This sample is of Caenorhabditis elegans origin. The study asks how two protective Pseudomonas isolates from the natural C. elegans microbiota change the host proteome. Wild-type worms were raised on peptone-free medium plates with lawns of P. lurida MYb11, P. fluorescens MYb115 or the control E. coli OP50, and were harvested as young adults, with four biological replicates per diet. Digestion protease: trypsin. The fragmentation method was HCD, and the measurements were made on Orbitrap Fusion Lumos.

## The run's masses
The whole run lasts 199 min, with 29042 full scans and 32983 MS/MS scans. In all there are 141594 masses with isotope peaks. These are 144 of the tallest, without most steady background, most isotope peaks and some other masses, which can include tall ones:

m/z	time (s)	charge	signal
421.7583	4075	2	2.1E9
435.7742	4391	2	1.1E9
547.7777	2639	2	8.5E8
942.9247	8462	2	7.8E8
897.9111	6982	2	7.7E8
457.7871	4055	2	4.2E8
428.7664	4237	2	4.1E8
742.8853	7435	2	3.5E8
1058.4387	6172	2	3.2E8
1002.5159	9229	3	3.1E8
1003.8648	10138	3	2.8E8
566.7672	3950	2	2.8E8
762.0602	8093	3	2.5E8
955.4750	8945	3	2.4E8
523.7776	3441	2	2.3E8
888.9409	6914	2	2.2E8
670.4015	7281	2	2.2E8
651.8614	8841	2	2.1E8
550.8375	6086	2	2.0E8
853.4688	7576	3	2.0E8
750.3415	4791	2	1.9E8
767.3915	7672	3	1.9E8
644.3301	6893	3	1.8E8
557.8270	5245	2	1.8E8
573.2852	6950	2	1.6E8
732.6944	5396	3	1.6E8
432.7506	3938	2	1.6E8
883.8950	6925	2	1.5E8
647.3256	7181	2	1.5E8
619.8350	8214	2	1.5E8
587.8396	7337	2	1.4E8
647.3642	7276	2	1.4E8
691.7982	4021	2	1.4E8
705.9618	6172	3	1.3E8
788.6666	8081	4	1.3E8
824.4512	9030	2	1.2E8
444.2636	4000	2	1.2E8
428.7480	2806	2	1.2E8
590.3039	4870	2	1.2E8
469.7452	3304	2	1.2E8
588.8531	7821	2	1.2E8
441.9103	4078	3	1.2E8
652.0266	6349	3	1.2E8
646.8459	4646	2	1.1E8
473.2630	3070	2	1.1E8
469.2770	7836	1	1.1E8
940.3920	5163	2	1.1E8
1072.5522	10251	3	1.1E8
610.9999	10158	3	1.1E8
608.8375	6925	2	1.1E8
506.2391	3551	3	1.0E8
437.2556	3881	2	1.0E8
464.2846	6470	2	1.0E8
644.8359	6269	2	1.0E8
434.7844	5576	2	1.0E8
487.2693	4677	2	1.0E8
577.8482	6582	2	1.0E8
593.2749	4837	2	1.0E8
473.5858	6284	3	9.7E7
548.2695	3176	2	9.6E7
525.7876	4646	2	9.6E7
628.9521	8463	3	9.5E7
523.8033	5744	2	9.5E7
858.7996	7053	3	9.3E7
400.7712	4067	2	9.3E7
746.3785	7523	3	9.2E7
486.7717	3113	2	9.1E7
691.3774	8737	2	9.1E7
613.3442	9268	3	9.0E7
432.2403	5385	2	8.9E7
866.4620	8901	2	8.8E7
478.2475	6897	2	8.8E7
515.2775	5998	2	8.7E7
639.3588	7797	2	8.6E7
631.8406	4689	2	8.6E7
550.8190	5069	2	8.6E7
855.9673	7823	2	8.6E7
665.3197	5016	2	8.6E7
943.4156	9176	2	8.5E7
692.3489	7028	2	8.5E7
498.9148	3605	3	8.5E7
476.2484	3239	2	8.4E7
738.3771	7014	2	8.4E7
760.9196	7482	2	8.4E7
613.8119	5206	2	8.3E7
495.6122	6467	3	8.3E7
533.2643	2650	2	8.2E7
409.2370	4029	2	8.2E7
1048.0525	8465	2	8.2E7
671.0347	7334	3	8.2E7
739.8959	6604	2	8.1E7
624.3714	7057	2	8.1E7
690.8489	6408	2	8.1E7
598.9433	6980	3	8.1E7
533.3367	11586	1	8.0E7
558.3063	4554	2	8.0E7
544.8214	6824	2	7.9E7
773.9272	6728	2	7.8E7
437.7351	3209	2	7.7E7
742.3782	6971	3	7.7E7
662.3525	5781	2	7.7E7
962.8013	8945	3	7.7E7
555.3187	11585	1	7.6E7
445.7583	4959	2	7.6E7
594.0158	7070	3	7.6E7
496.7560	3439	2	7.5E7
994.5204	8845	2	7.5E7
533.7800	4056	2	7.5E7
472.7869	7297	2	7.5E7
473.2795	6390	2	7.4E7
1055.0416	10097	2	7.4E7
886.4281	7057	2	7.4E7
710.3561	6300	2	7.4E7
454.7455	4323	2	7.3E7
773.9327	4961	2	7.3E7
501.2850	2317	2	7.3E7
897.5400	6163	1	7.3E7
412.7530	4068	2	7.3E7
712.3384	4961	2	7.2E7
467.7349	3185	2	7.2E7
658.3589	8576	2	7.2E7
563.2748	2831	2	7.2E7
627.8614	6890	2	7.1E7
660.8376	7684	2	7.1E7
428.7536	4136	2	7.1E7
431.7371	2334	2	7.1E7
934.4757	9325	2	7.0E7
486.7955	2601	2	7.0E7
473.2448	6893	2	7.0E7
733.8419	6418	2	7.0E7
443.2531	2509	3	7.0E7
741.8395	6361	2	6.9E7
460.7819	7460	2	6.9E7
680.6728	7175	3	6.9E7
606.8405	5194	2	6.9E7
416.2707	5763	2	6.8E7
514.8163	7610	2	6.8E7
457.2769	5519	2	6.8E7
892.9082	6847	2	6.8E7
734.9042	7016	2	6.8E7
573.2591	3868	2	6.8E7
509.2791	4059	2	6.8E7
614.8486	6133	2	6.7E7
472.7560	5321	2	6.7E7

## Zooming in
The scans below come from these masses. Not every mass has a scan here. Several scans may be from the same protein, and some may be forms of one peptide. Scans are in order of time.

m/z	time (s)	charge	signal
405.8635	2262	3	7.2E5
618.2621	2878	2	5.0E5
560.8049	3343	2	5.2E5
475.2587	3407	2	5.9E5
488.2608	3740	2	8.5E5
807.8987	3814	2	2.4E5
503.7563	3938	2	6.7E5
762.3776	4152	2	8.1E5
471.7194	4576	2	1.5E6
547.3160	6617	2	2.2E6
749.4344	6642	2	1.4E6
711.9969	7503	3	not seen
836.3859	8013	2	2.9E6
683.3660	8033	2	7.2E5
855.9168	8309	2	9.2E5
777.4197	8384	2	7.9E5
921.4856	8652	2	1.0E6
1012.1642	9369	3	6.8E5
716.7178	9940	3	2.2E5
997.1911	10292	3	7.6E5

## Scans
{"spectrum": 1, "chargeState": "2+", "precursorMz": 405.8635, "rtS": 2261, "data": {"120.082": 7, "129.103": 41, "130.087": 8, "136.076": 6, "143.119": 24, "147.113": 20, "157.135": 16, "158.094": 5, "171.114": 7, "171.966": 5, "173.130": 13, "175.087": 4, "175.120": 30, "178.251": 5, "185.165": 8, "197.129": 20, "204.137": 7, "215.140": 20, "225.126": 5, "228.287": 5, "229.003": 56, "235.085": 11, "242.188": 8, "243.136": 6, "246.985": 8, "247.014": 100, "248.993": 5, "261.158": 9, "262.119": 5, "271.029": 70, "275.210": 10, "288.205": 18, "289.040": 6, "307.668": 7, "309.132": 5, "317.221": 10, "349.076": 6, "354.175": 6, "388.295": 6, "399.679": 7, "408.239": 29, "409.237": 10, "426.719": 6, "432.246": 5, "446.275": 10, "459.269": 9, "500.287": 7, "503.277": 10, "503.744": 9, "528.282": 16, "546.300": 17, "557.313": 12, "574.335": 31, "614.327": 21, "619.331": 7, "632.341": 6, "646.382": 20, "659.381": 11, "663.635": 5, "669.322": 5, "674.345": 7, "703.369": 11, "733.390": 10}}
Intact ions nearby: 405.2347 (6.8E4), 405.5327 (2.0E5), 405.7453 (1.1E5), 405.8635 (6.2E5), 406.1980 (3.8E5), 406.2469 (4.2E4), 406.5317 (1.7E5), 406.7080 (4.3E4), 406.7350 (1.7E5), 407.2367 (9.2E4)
Best candidate: no peptide assigned

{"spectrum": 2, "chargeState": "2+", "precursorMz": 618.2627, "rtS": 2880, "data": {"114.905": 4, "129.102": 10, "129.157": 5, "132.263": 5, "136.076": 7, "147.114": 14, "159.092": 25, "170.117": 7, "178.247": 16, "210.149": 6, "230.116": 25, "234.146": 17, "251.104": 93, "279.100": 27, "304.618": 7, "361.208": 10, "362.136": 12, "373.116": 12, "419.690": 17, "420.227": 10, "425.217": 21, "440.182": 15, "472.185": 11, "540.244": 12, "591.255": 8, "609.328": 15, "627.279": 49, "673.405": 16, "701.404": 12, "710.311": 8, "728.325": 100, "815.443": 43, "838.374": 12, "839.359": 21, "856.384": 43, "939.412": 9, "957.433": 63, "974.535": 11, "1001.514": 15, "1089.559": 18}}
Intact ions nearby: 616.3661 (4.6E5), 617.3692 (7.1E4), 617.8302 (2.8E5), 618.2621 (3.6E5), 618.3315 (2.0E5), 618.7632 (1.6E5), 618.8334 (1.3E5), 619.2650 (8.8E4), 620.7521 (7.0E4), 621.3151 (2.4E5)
Best candidate: DYTQTSDYSR (99%)
Protein: Fatty acyl-CoA reductase (fard-1, Q9TZL9)
Peak assignments:
imm Y 136.08
int. TQ 230.12
a2 251.10
b2 279.10
b3-H2O 362.14
y7-H2O++ 419.69
y3 425.22
y4 540.24
y5 627.28
y6-H2O 710.31
y6 728.33
y7-H2O 838.37
y7-NH3 839.36
y7 856.38
y8 957.43

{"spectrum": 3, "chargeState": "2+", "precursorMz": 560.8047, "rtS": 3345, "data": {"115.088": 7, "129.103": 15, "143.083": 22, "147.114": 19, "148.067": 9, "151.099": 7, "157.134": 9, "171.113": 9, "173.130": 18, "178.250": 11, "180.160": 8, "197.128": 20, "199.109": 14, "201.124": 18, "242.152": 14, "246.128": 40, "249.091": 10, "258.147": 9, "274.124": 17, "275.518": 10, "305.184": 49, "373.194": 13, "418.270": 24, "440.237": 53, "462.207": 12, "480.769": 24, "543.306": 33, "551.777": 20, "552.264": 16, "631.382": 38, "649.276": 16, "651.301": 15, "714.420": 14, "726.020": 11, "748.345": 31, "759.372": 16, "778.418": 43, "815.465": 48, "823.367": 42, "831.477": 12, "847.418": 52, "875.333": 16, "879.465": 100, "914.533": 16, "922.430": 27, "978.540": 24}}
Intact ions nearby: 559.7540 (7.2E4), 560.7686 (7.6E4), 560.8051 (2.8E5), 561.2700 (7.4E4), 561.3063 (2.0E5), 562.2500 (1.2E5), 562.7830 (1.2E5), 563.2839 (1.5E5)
Best candidate: AAVTM[+15.9949]NVIGTK (99%)
Protein: Fatty acyl-CoA reductase (fard-1, Q9TZL9)
Peak assignments:
a2 115.09
y1-H2O 129.10
b2 143.08
y1 147.11
b3 242.15
y3 305.18
y4 418.27
y8++ 440.24
int. VTM[+15.9949]N 462.21
y9-H2O++ 480.77
y6 631.38
y7-CH4SO 714.42
y7 778.42
y8-CH4SO 815.47
y8 879.47
y9-CH4SO 914.53
y9 978.54

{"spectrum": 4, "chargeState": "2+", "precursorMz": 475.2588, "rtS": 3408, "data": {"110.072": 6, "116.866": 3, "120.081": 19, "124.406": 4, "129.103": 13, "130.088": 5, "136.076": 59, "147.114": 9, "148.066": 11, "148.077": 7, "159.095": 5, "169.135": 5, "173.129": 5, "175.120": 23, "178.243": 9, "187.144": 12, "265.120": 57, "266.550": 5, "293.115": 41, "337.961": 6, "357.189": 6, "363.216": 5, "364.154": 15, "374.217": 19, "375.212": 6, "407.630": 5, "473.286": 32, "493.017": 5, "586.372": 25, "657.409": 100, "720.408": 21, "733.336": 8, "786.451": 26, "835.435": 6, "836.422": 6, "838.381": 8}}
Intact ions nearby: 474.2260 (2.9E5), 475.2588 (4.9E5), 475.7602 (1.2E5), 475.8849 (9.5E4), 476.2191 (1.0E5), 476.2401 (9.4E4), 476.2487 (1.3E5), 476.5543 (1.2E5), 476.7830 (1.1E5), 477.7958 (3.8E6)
Best candidate: YEALVAQR (99%)
Protein: Cohesin subunit scc-3 (scc-3, Q19555)
Peak assignments:
imm Y 136.08
y1 175.12
a2 265.12
b2 293.12
y3-NH3 357.19
b3 364.15
y3 374.22
y4 473.29
y5 586.37
y6 657.41
y7 786.45

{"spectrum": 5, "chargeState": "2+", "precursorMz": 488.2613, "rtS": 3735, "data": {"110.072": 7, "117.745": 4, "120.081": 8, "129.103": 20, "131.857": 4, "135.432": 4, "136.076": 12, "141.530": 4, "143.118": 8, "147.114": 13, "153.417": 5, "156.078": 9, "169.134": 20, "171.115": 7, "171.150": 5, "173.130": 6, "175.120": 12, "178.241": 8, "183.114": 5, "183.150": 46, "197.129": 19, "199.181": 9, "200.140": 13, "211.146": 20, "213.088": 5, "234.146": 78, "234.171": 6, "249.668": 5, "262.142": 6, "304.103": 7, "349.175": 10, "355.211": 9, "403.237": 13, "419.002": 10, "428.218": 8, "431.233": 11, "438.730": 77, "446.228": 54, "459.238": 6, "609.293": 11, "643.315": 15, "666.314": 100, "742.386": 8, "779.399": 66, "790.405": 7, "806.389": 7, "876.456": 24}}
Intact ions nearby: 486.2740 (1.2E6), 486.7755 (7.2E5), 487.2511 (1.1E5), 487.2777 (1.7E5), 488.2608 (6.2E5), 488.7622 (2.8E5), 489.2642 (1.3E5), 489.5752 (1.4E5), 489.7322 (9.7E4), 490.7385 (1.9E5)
Best candidate: VPIGYPDSK (99%)
Protein: thiosulfate sulfurtransferase (mpst-6, G5ECA0)
Peak assignments:
y1-H2O 129.10
imm Y 136.08
int. IG-CO 143.12
y1 147.11
a2 169.13
int. IG 171.12
int. PI-CO 183.15
b2 197.13
int. PI 211.15
int. PD 213.09
y2 234.15
y3 349.18
y4-H2O 428.22
int. PIGY 431.23
y8++ 438.73
y4 446.23
y5 609.29
int. PIGYPD 643.32
y6 666.31
b7 742.39
y7 779.40
y8 876.46

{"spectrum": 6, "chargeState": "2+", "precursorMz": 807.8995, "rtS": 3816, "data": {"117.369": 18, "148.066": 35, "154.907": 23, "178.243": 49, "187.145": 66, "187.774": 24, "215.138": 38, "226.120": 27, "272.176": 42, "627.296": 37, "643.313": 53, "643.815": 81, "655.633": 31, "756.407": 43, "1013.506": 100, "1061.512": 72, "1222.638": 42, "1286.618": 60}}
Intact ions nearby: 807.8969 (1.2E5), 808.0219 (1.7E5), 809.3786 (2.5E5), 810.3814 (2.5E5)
Best candidate: TINPQSM[+15.9949]ALNQEPR (90%)
Protein: 26S proteasome non-ATPase regulatory subunit 14 (rpn-11, O76577)
Peak assignments:
a2 187.15
b2 215.14
int. PQ 226.12
y2 272.18
y5 643.31
y11++ 643.82
y6 756.41
y9 1061.51
y11 1286.62

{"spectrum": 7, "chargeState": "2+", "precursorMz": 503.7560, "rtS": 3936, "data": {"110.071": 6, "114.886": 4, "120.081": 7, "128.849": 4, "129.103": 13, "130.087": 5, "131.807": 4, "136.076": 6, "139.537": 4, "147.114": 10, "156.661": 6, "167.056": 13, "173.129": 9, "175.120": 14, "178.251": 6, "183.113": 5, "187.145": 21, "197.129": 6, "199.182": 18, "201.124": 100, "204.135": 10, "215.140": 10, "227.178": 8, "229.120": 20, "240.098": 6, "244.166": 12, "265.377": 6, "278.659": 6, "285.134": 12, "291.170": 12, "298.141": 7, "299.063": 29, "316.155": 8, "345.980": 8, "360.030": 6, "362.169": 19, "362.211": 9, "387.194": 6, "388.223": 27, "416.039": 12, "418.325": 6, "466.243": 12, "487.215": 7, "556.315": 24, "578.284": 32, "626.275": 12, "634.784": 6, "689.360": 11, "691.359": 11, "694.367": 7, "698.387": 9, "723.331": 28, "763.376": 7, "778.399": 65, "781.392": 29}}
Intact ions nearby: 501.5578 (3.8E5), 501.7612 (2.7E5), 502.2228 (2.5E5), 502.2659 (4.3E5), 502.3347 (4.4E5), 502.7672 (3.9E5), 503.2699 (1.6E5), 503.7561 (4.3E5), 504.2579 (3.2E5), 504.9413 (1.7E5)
Best candidate: DISITDASGK (99%)
Protein: EGF-like domain-containing protein (C05D12.3, Q6A4V9)
Peak assignments:
y1-H2O 129.10
y1-NH3 130.09
y1 147.11
a2 201.12
y2 204.14
b2 229.12
y3 291.17
b3-H2O 298.14
b3 316.16
y4 362.21
y6 578.28
y7 691.36
y8 778.40

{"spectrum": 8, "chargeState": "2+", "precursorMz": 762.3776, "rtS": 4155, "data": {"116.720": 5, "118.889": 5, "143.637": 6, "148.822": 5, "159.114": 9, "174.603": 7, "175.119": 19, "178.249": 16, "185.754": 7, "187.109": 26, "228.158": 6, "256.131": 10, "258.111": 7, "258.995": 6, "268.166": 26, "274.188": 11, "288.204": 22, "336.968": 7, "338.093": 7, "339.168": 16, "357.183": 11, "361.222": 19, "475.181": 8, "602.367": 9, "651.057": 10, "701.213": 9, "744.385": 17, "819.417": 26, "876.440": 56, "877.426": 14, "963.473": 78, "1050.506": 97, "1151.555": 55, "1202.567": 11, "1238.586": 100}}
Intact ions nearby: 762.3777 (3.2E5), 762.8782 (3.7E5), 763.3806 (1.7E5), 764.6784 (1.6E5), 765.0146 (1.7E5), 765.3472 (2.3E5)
Best candidate: VSVSTSSGGC[+57.0215]QLSVR (99%)
Protein: EGF-like domain-containing protein (C05D12.3, Q6A4V9)
Peak assignments:
a2 159.11
y1 175.12
b2 187.11
b3-H2O 268.17
y2 274.19
y3 361.22
y5 602.37
y6-H2O 744.39
y7 819.42
y8 876.44
y9 963.47
y10 1050.51
y11 1151.56
y12 1238.59

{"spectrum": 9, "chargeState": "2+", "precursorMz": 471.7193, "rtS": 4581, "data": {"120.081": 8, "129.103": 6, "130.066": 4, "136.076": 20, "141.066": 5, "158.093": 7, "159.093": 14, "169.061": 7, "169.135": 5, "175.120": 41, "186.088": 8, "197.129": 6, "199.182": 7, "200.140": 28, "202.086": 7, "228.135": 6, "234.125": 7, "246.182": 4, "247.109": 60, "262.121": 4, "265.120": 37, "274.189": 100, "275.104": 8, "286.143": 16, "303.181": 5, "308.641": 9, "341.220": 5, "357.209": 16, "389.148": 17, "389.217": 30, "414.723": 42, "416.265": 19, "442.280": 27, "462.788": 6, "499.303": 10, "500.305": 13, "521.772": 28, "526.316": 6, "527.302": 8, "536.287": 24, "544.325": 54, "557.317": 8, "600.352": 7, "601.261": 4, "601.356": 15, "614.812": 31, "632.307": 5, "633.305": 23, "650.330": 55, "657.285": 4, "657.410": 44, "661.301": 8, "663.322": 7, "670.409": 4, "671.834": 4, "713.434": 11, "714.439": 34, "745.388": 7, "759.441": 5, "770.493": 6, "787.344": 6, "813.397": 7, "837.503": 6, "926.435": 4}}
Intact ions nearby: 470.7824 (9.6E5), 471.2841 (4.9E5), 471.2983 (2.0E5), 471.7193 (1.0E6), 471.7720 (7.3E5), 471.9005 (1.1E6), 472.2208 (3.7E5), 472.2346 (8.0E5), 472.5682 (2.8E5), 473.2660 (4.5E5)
Best candidate: EYNFDVR (99%)
Protein: Fatty acyl-CoA reductase (fard-1, Q9TZL9)
Peak assignments:
imm F 120.08
imm Y 136.08
y1-NH3 158.09
y1 175.12
a2 265.12
y2 274.19
b2-H2O 275.10
b3-H2O 389.15
y3 389.22
y4 536.29
y5-NH3 633.31
y5 650.33
y6 813.40
Probably mixed in: NLLTPVQR/2 at m/z 470.78, with b2 228.14, y2 303.18, b3 341.22, y4 499.30, y5 600.35, y6 713.43

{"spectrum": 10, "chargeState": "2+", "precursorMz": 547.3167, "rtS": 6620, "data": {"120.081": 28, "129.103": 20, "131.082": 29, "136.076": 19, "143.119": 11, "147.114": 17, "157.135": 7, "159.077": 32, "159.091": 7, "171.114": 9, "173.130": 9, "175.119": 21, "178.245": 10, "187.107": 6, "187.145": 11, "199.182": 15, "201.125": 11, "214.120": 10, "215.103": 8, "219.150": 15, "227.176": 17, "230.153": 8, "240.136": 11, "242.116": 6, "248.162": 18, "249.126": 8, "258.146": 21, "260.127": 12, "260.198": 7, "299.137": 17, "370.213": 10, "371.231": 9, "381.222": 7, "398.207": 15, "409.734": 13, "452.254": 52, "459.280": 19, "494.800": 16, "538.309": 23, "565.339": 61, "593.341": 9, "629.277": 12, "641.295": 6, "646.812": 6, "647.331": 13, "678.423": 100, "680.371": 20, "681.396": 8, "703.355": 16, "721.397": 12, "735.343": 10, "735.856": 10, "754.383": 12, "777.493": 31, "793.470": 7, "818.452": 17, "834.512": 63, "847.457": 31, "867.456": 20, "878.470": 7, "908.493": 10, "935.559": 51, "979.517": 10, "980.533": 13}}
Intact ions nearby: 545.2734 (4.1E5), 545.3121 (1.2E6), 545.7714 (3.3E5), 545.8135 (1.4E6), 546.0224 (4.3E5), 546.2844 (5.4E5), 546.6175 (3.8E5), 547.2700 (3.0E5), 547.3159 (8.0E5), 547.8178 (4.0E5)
Best candidate: SATGVILGFTK (99%)
Protein: EGF-like domain-containing protein (C05D12.3, Q6A4V9)
Peak assignments:
imm F 120.08
y1-H2O 129.10
a2 131.08
int. LG-CO 143.12
y1 147.11
b2 159.08
int. LG 171.11
int. IL-CO 199.18
int. IL 227.18
y2-H2O 230.15
int. TGV-H2O 240.14
b3-H2O 242.12
y2 248.16
int. FT 249.13
int. TGV 258.15
b3 260.13
b4-H2O 299.14
int. TGVI 371.23
b5-H2O 398.21
y4 452.25
y9-H2O++ 459.28
y10-H2O++ 494.80
precursor-H2O++ 538.31
y5 565.34
y6 678.42
b8-H2O 681.40
y7 777.49
y8 834.51
y9 935.56

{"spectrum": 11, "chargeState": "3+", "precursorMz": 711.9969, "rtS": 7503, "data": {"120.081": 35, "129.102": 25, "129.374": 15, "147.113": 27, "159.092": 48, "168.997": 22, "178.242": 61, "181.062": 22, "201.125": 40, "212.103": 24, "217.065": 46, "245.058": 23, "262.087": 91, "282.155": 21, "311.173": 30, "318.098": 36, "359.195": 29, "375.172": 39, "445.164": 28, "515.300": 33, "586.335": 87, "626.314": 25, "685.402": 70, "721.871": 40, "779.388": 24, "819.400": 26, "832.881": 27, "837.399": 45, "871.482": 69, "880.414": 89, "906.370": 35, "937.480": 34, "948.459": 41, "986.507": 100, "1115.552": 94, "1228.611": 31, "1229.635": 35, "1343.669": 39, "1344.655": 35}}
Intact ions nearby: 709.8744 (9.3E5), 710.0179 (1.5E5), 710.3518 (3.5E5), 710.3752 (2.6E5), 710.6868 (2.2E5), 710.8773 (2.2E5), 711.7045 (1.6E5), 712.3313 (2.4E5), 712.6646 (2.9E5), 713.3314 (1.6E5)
Best candidate: M[+15.9949]NLSDDVDLEDWVARPDK (99%)
Protein: Probable 26S proteasome regulatory subunit 6B (rpt-3, P46502)
Peak assignments:
y1-H2O 129.10
y1 147.11
imm W 159.09
int. LS 201.13
b2-NH3 245.06
b2 262.09
b3-CH4SO 311.17
y3 359.20
b3 375.17
y4 515.30
y5 586.34
y6 685.40
y12++ 721.87
y13++ 779.39
y7 871.48
y15++ 880.41
y8 986.51
y9 1115.55
y11 1343.67

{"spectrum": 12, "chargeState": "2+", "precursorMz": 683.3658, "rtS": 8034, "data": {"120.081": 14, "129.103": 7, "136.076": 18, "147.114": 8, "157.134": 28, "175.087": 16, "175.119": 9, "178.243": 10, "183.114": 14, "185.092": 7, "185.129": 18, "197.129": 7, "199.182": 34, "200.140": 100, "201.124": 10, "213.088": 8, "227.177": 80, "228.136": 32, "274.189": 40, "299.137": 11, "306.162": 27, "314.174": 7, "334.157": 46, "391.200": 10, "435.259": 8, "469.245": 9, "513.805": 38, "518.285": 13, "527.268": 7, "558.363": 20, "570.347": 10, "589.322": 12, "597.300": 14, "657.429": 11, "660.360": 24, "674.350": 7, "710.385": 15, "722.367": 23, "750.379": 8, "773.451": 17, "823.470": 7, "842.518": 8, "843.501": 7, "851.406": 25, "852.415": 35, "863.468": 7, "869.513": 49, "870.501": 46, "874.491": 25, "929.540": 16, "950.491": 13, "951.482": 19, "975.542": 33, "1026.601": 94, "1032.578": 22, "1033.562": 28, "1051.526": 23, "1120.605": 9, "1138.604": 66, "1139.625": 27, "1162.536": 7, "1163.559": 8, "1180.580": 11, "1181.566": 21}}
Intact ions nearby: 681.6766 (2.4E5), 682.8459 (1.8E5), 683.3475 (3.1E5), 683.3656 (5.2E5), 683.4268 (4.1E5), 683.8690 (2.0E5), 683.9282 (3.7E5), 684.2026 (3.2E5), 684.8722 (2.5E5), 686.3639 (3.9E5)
Best candidate: NIYTTLAAEIEK (99%)
Protein: EGF-like domain-containing protein (C05D12.3, Q6A4V9)
Peak assignments:
y1-H2O 129.10
imm Y 136.08
y1 147.11
a2 200.14
b2 228.14
int. AEI 314.17
b3 391.20
y4 518.29
y5 589.32
y6 660.36
y7 773.45
y8 874.49
y9 975.54
y10 1138.60
Probably mixed in: ILIPSNAVGAIIGK/2 at m/z 683.43, with b2 227.18, y6 558.36, y7 657.43, y9 842.52, y11 1026.60

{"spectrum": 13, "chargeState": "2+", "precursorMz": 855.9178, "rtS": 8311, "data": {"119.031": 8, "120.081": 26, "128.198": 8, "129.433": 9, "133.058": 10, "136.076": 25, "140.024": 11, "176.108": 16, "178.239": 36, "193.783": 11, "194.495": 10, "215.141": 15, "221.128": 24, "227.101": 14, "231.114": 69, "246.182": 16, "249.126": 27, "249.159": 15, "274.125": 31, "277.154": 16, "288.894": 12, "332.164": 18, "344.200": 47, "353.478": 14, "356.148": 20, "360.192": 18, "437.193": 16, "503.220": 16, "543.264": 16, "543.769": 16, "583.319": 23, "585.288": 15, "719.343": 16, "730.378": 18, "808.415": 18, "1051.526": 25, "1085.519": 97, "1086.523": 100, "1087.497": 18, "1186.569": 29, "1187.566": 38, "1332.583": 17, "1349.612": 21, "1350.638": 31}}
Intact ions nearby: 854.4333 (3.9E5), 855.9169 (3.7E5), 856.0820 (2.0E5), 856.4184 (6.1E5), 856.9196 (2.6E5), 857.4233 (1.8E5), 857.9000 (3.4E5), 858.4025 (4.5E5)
Best candidate: FTLYTPEEFSSYVK (99%)
Protein: thiosulfate sulfurtransferase (mpst-6, G5ECA0)
Peak assignments:
imm F 120.08
imm Y 136.08
int. TL 215.14
a2 221.13
b2-H2O 231.11
y2 246.18
b2 249.13
int. LY-CO 249.16
int. LY 277.15
b3-H2O 344.20
int. PEE 356.15
y9++ 543.26
y9++ iso1 543.77
y5 583.32
y6 730.38
y9 1085.52
y9 iso1 1086.52
y10 1186.57
y10 iso1 1187.57
y11-NH3 1332.58
y11 1349.61

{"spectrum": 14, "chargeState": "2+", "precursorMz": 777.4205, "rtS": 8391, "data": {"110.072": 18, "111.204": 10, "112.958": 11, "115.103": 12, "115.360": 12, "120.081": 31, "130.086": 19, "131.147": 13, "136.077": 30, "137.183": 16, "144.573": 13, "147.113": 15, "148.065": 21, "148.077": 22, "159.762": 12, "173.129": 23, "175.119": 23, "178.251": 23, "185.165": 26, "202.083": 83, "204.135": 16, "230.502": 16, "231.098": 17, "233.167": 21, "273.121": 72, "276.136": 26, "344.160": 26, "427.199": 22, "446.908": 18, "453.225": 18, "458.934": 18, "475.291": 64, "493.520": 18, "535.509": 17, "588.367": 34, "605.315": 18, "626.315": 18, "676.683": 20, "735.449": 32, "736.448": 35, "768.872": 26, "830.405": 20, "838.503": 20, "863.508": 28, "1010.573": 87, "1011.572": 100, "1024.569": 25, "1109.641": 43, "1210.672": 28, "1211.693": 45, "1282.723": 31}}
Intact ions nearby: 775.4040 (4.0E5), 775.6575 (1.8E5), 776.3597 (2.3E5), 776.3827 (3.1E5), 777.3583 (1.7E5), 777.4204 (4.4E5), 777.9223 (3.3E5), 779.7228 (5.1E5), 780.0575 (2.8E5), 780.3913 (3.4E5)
Best candidate: NSAATVFQFIGTGIK (99%)
Protein: EGF-like domain-containing protein (C05D12.3, Q6A4V9)
Peak assignments:
imm F 120.08
y1-NH3 130.09
y1 147.11
b2 202.08
b3 273.12
int. FQ 276.14
b4 344.16
b5-H2O 427.20
y5 475.29
y6 588.37
y7 735.45
y8 863.51
y9 1010.57
y9 iso1 1011.57
y10 1109.64

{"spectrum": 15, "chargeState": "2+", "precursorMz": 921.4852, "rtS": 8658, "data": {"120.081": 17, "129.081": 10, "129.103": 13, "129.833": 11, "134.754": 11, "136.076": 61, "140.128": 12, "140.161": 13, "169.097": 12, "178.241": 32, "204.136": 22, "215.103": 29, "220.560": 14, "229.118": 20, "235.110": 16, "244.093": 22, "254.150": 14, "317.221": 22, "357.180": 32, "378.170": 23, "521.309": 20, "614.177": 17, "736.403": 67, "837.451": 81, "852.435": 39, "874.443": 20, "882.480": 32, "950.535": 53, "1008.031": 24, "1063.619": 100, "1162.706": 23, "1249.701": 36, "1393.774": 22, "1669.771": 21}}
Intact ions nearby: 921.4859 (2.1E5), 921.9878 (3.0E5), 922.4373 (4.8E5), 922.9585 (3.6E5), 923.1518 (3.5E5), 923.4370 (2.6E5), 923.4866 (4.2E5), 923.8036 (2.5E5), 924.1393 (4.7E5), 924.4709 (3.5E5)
Best candidate: DVYAGSSVLLTGGTGFLGK (99%)
Protein: Fatty acyl-CoA reductase (fard-1, Q9TZL9)
Peak assignments:
imm F 120.08
y1-H2O 129.10
imm Y 136.08
y2 204.14
b2 215.10
int. YA 235.11
y3 317.22
b3 378.17
y5 521.31
y8 736.40
y9 837.45
b9-H2O 874.44
y10 950.54
y11 1063.62
y15 1393.77

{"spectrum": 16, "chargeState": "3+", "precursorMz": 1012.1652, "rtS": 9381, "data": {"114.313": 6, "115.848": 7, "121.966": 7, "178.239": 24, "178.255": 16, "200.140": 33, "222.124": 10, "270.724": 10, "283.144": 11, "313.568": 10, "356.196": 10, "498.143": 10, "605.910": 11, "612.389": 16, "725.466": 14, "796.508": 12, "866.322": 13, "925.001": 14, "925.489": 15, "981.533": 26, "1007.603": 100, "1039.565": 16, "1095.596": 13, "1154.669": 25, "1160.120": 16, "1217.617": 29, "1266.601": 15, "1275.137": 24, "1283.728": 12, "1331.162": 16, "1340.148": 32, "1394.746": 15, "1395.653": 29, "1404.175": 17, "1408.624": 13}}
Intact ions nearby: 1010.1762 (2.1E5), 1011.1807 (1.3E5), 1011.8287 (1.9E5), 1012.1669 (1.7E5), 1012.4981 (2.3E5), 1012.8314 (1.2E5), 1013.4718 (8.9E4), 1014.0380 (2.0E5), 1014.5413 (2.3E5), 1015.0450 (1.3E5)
Best candidate: no reliable match

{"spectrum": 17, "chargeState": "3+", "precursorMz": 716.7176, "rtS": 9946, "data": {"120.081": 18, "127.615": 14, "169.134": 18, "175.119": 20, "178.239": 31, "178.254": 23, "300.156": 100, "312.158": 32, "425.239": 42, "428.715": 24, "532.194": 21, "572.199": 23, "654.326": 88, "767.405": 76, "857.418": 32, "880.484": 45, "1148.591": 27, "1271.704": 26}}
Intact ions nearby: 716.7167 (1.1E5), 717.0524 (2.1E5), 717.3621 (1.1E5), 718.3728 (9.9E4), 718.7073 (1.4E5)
Best candidate: ADIIPVDIVANM[+15.9949]IIASASYR (90%)
Protein: Fatty acyl-CoA reductase (fard-1, Q9TZL9)
Peak assignments:
y1 175.12
b3 300.16
int. PVD 312.16
int. IPVD 425.24
y6 654.33
y7 767.41
y8 880.48

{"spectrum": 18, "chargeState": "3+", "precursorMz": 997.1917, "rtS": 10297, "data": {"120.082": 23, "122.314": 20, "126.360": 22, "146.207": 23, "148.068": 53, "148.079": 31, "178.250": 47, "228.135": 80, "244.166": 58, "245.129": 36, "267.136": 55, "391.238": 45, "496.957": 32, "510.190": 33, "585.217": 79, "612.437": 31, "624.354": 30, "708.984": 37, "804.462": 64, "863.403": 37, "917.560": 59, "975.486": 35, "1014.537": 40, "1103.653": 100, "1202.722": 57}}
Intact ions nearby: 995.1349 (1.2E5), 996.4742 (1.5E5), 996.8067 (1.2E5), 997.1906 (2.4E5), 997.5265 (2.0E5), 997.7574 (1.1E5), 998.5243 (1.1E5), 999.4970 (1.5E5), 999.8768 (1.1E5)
Best candidate: VQYPGVAEGIDSDIDNLVSVLSVGGIFPK with an M+1 precursor (90%)
Protein: Atypical kinase coq-8, mitochondrial (coq-8, Q18486)
Peak assignments:
imm F 120.08
b2 228.14
y2 244.17
int. FP 245.13
y3 391.24
y8 804.46
y9 917.56
b10 1014.54
y11 1103.65
y12 1202.72

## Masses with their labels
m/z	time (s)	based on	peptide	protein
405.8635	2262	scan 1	unknown	-
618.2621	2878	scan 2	DYTQTSDYSR	fard-1
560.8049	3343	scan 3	AAVTM[+15.9949]NVIGTK	fard-1
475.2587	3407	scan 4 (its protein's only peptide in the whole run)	YEALVAQR	scc-3 (rests on one peptide)
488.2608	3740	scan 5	VPIGYPDSK	mpst-6
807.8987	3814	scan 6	TINPQSM[+15.9949]ALNQEPR	rpn-11
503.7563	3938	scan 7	DISITDASGK	C05D12.3
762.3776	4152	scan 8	VSVSTSSGGC[+57.0215]QLSVR	C05D12.3
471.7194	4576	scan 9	EYNFDVR	fard-1
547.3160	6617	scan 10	SATGVILGFTK	C05D12.3
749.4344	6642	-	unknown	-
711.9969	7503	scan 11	M[+15.9949]NLSDDVDLEDWVARPDK	rpt-3
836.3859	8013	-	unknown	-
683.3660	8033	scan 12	NIYTTLAAEIEK	C05D12.3
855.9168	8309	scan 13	FTLYTPEEFSSYVK	mpst-6
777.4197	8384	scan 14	NSAATVFQFIGTGIK	C05D12.3
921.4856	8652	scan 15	DVYAGSSVLLTGGTGFLGK	fard-1
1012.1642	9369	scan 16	unknown	-
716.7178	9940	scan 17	ADIIPVDIVANM[+15.9949]IIASASYR	fard-1
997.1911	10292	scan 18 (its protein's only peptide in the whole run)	VQYPGVAEGIDSDIDNLVSVLSVGGIFPK with an M+1 precursor	coq-8 (rests on one peptide)

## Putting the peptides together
- Scans 2, 3, 9, 15 and 17: 5 peptides of Fatty acyl-CoA reductase (fard-1, Q9TZL9). These scans cover residues 7-25, 124-134, 274-293, 421-427 and 522-531 of its 536 residues.
- Scans 5 and 13: 2 peptides of thiosulfate sulfurtransferase (mpst-6, G5ECA0). These scans cover residues 82-95 and 202-210 of its 300 residues.
- Scans 7, 8, 10, 12 and 14: 5 peptides of EGF-like domain-containing protein (C05D12.3, Q6A4V9). These scans cover residues 550-561, 744-768, 800-814 and 817-827 of its 1039 residues.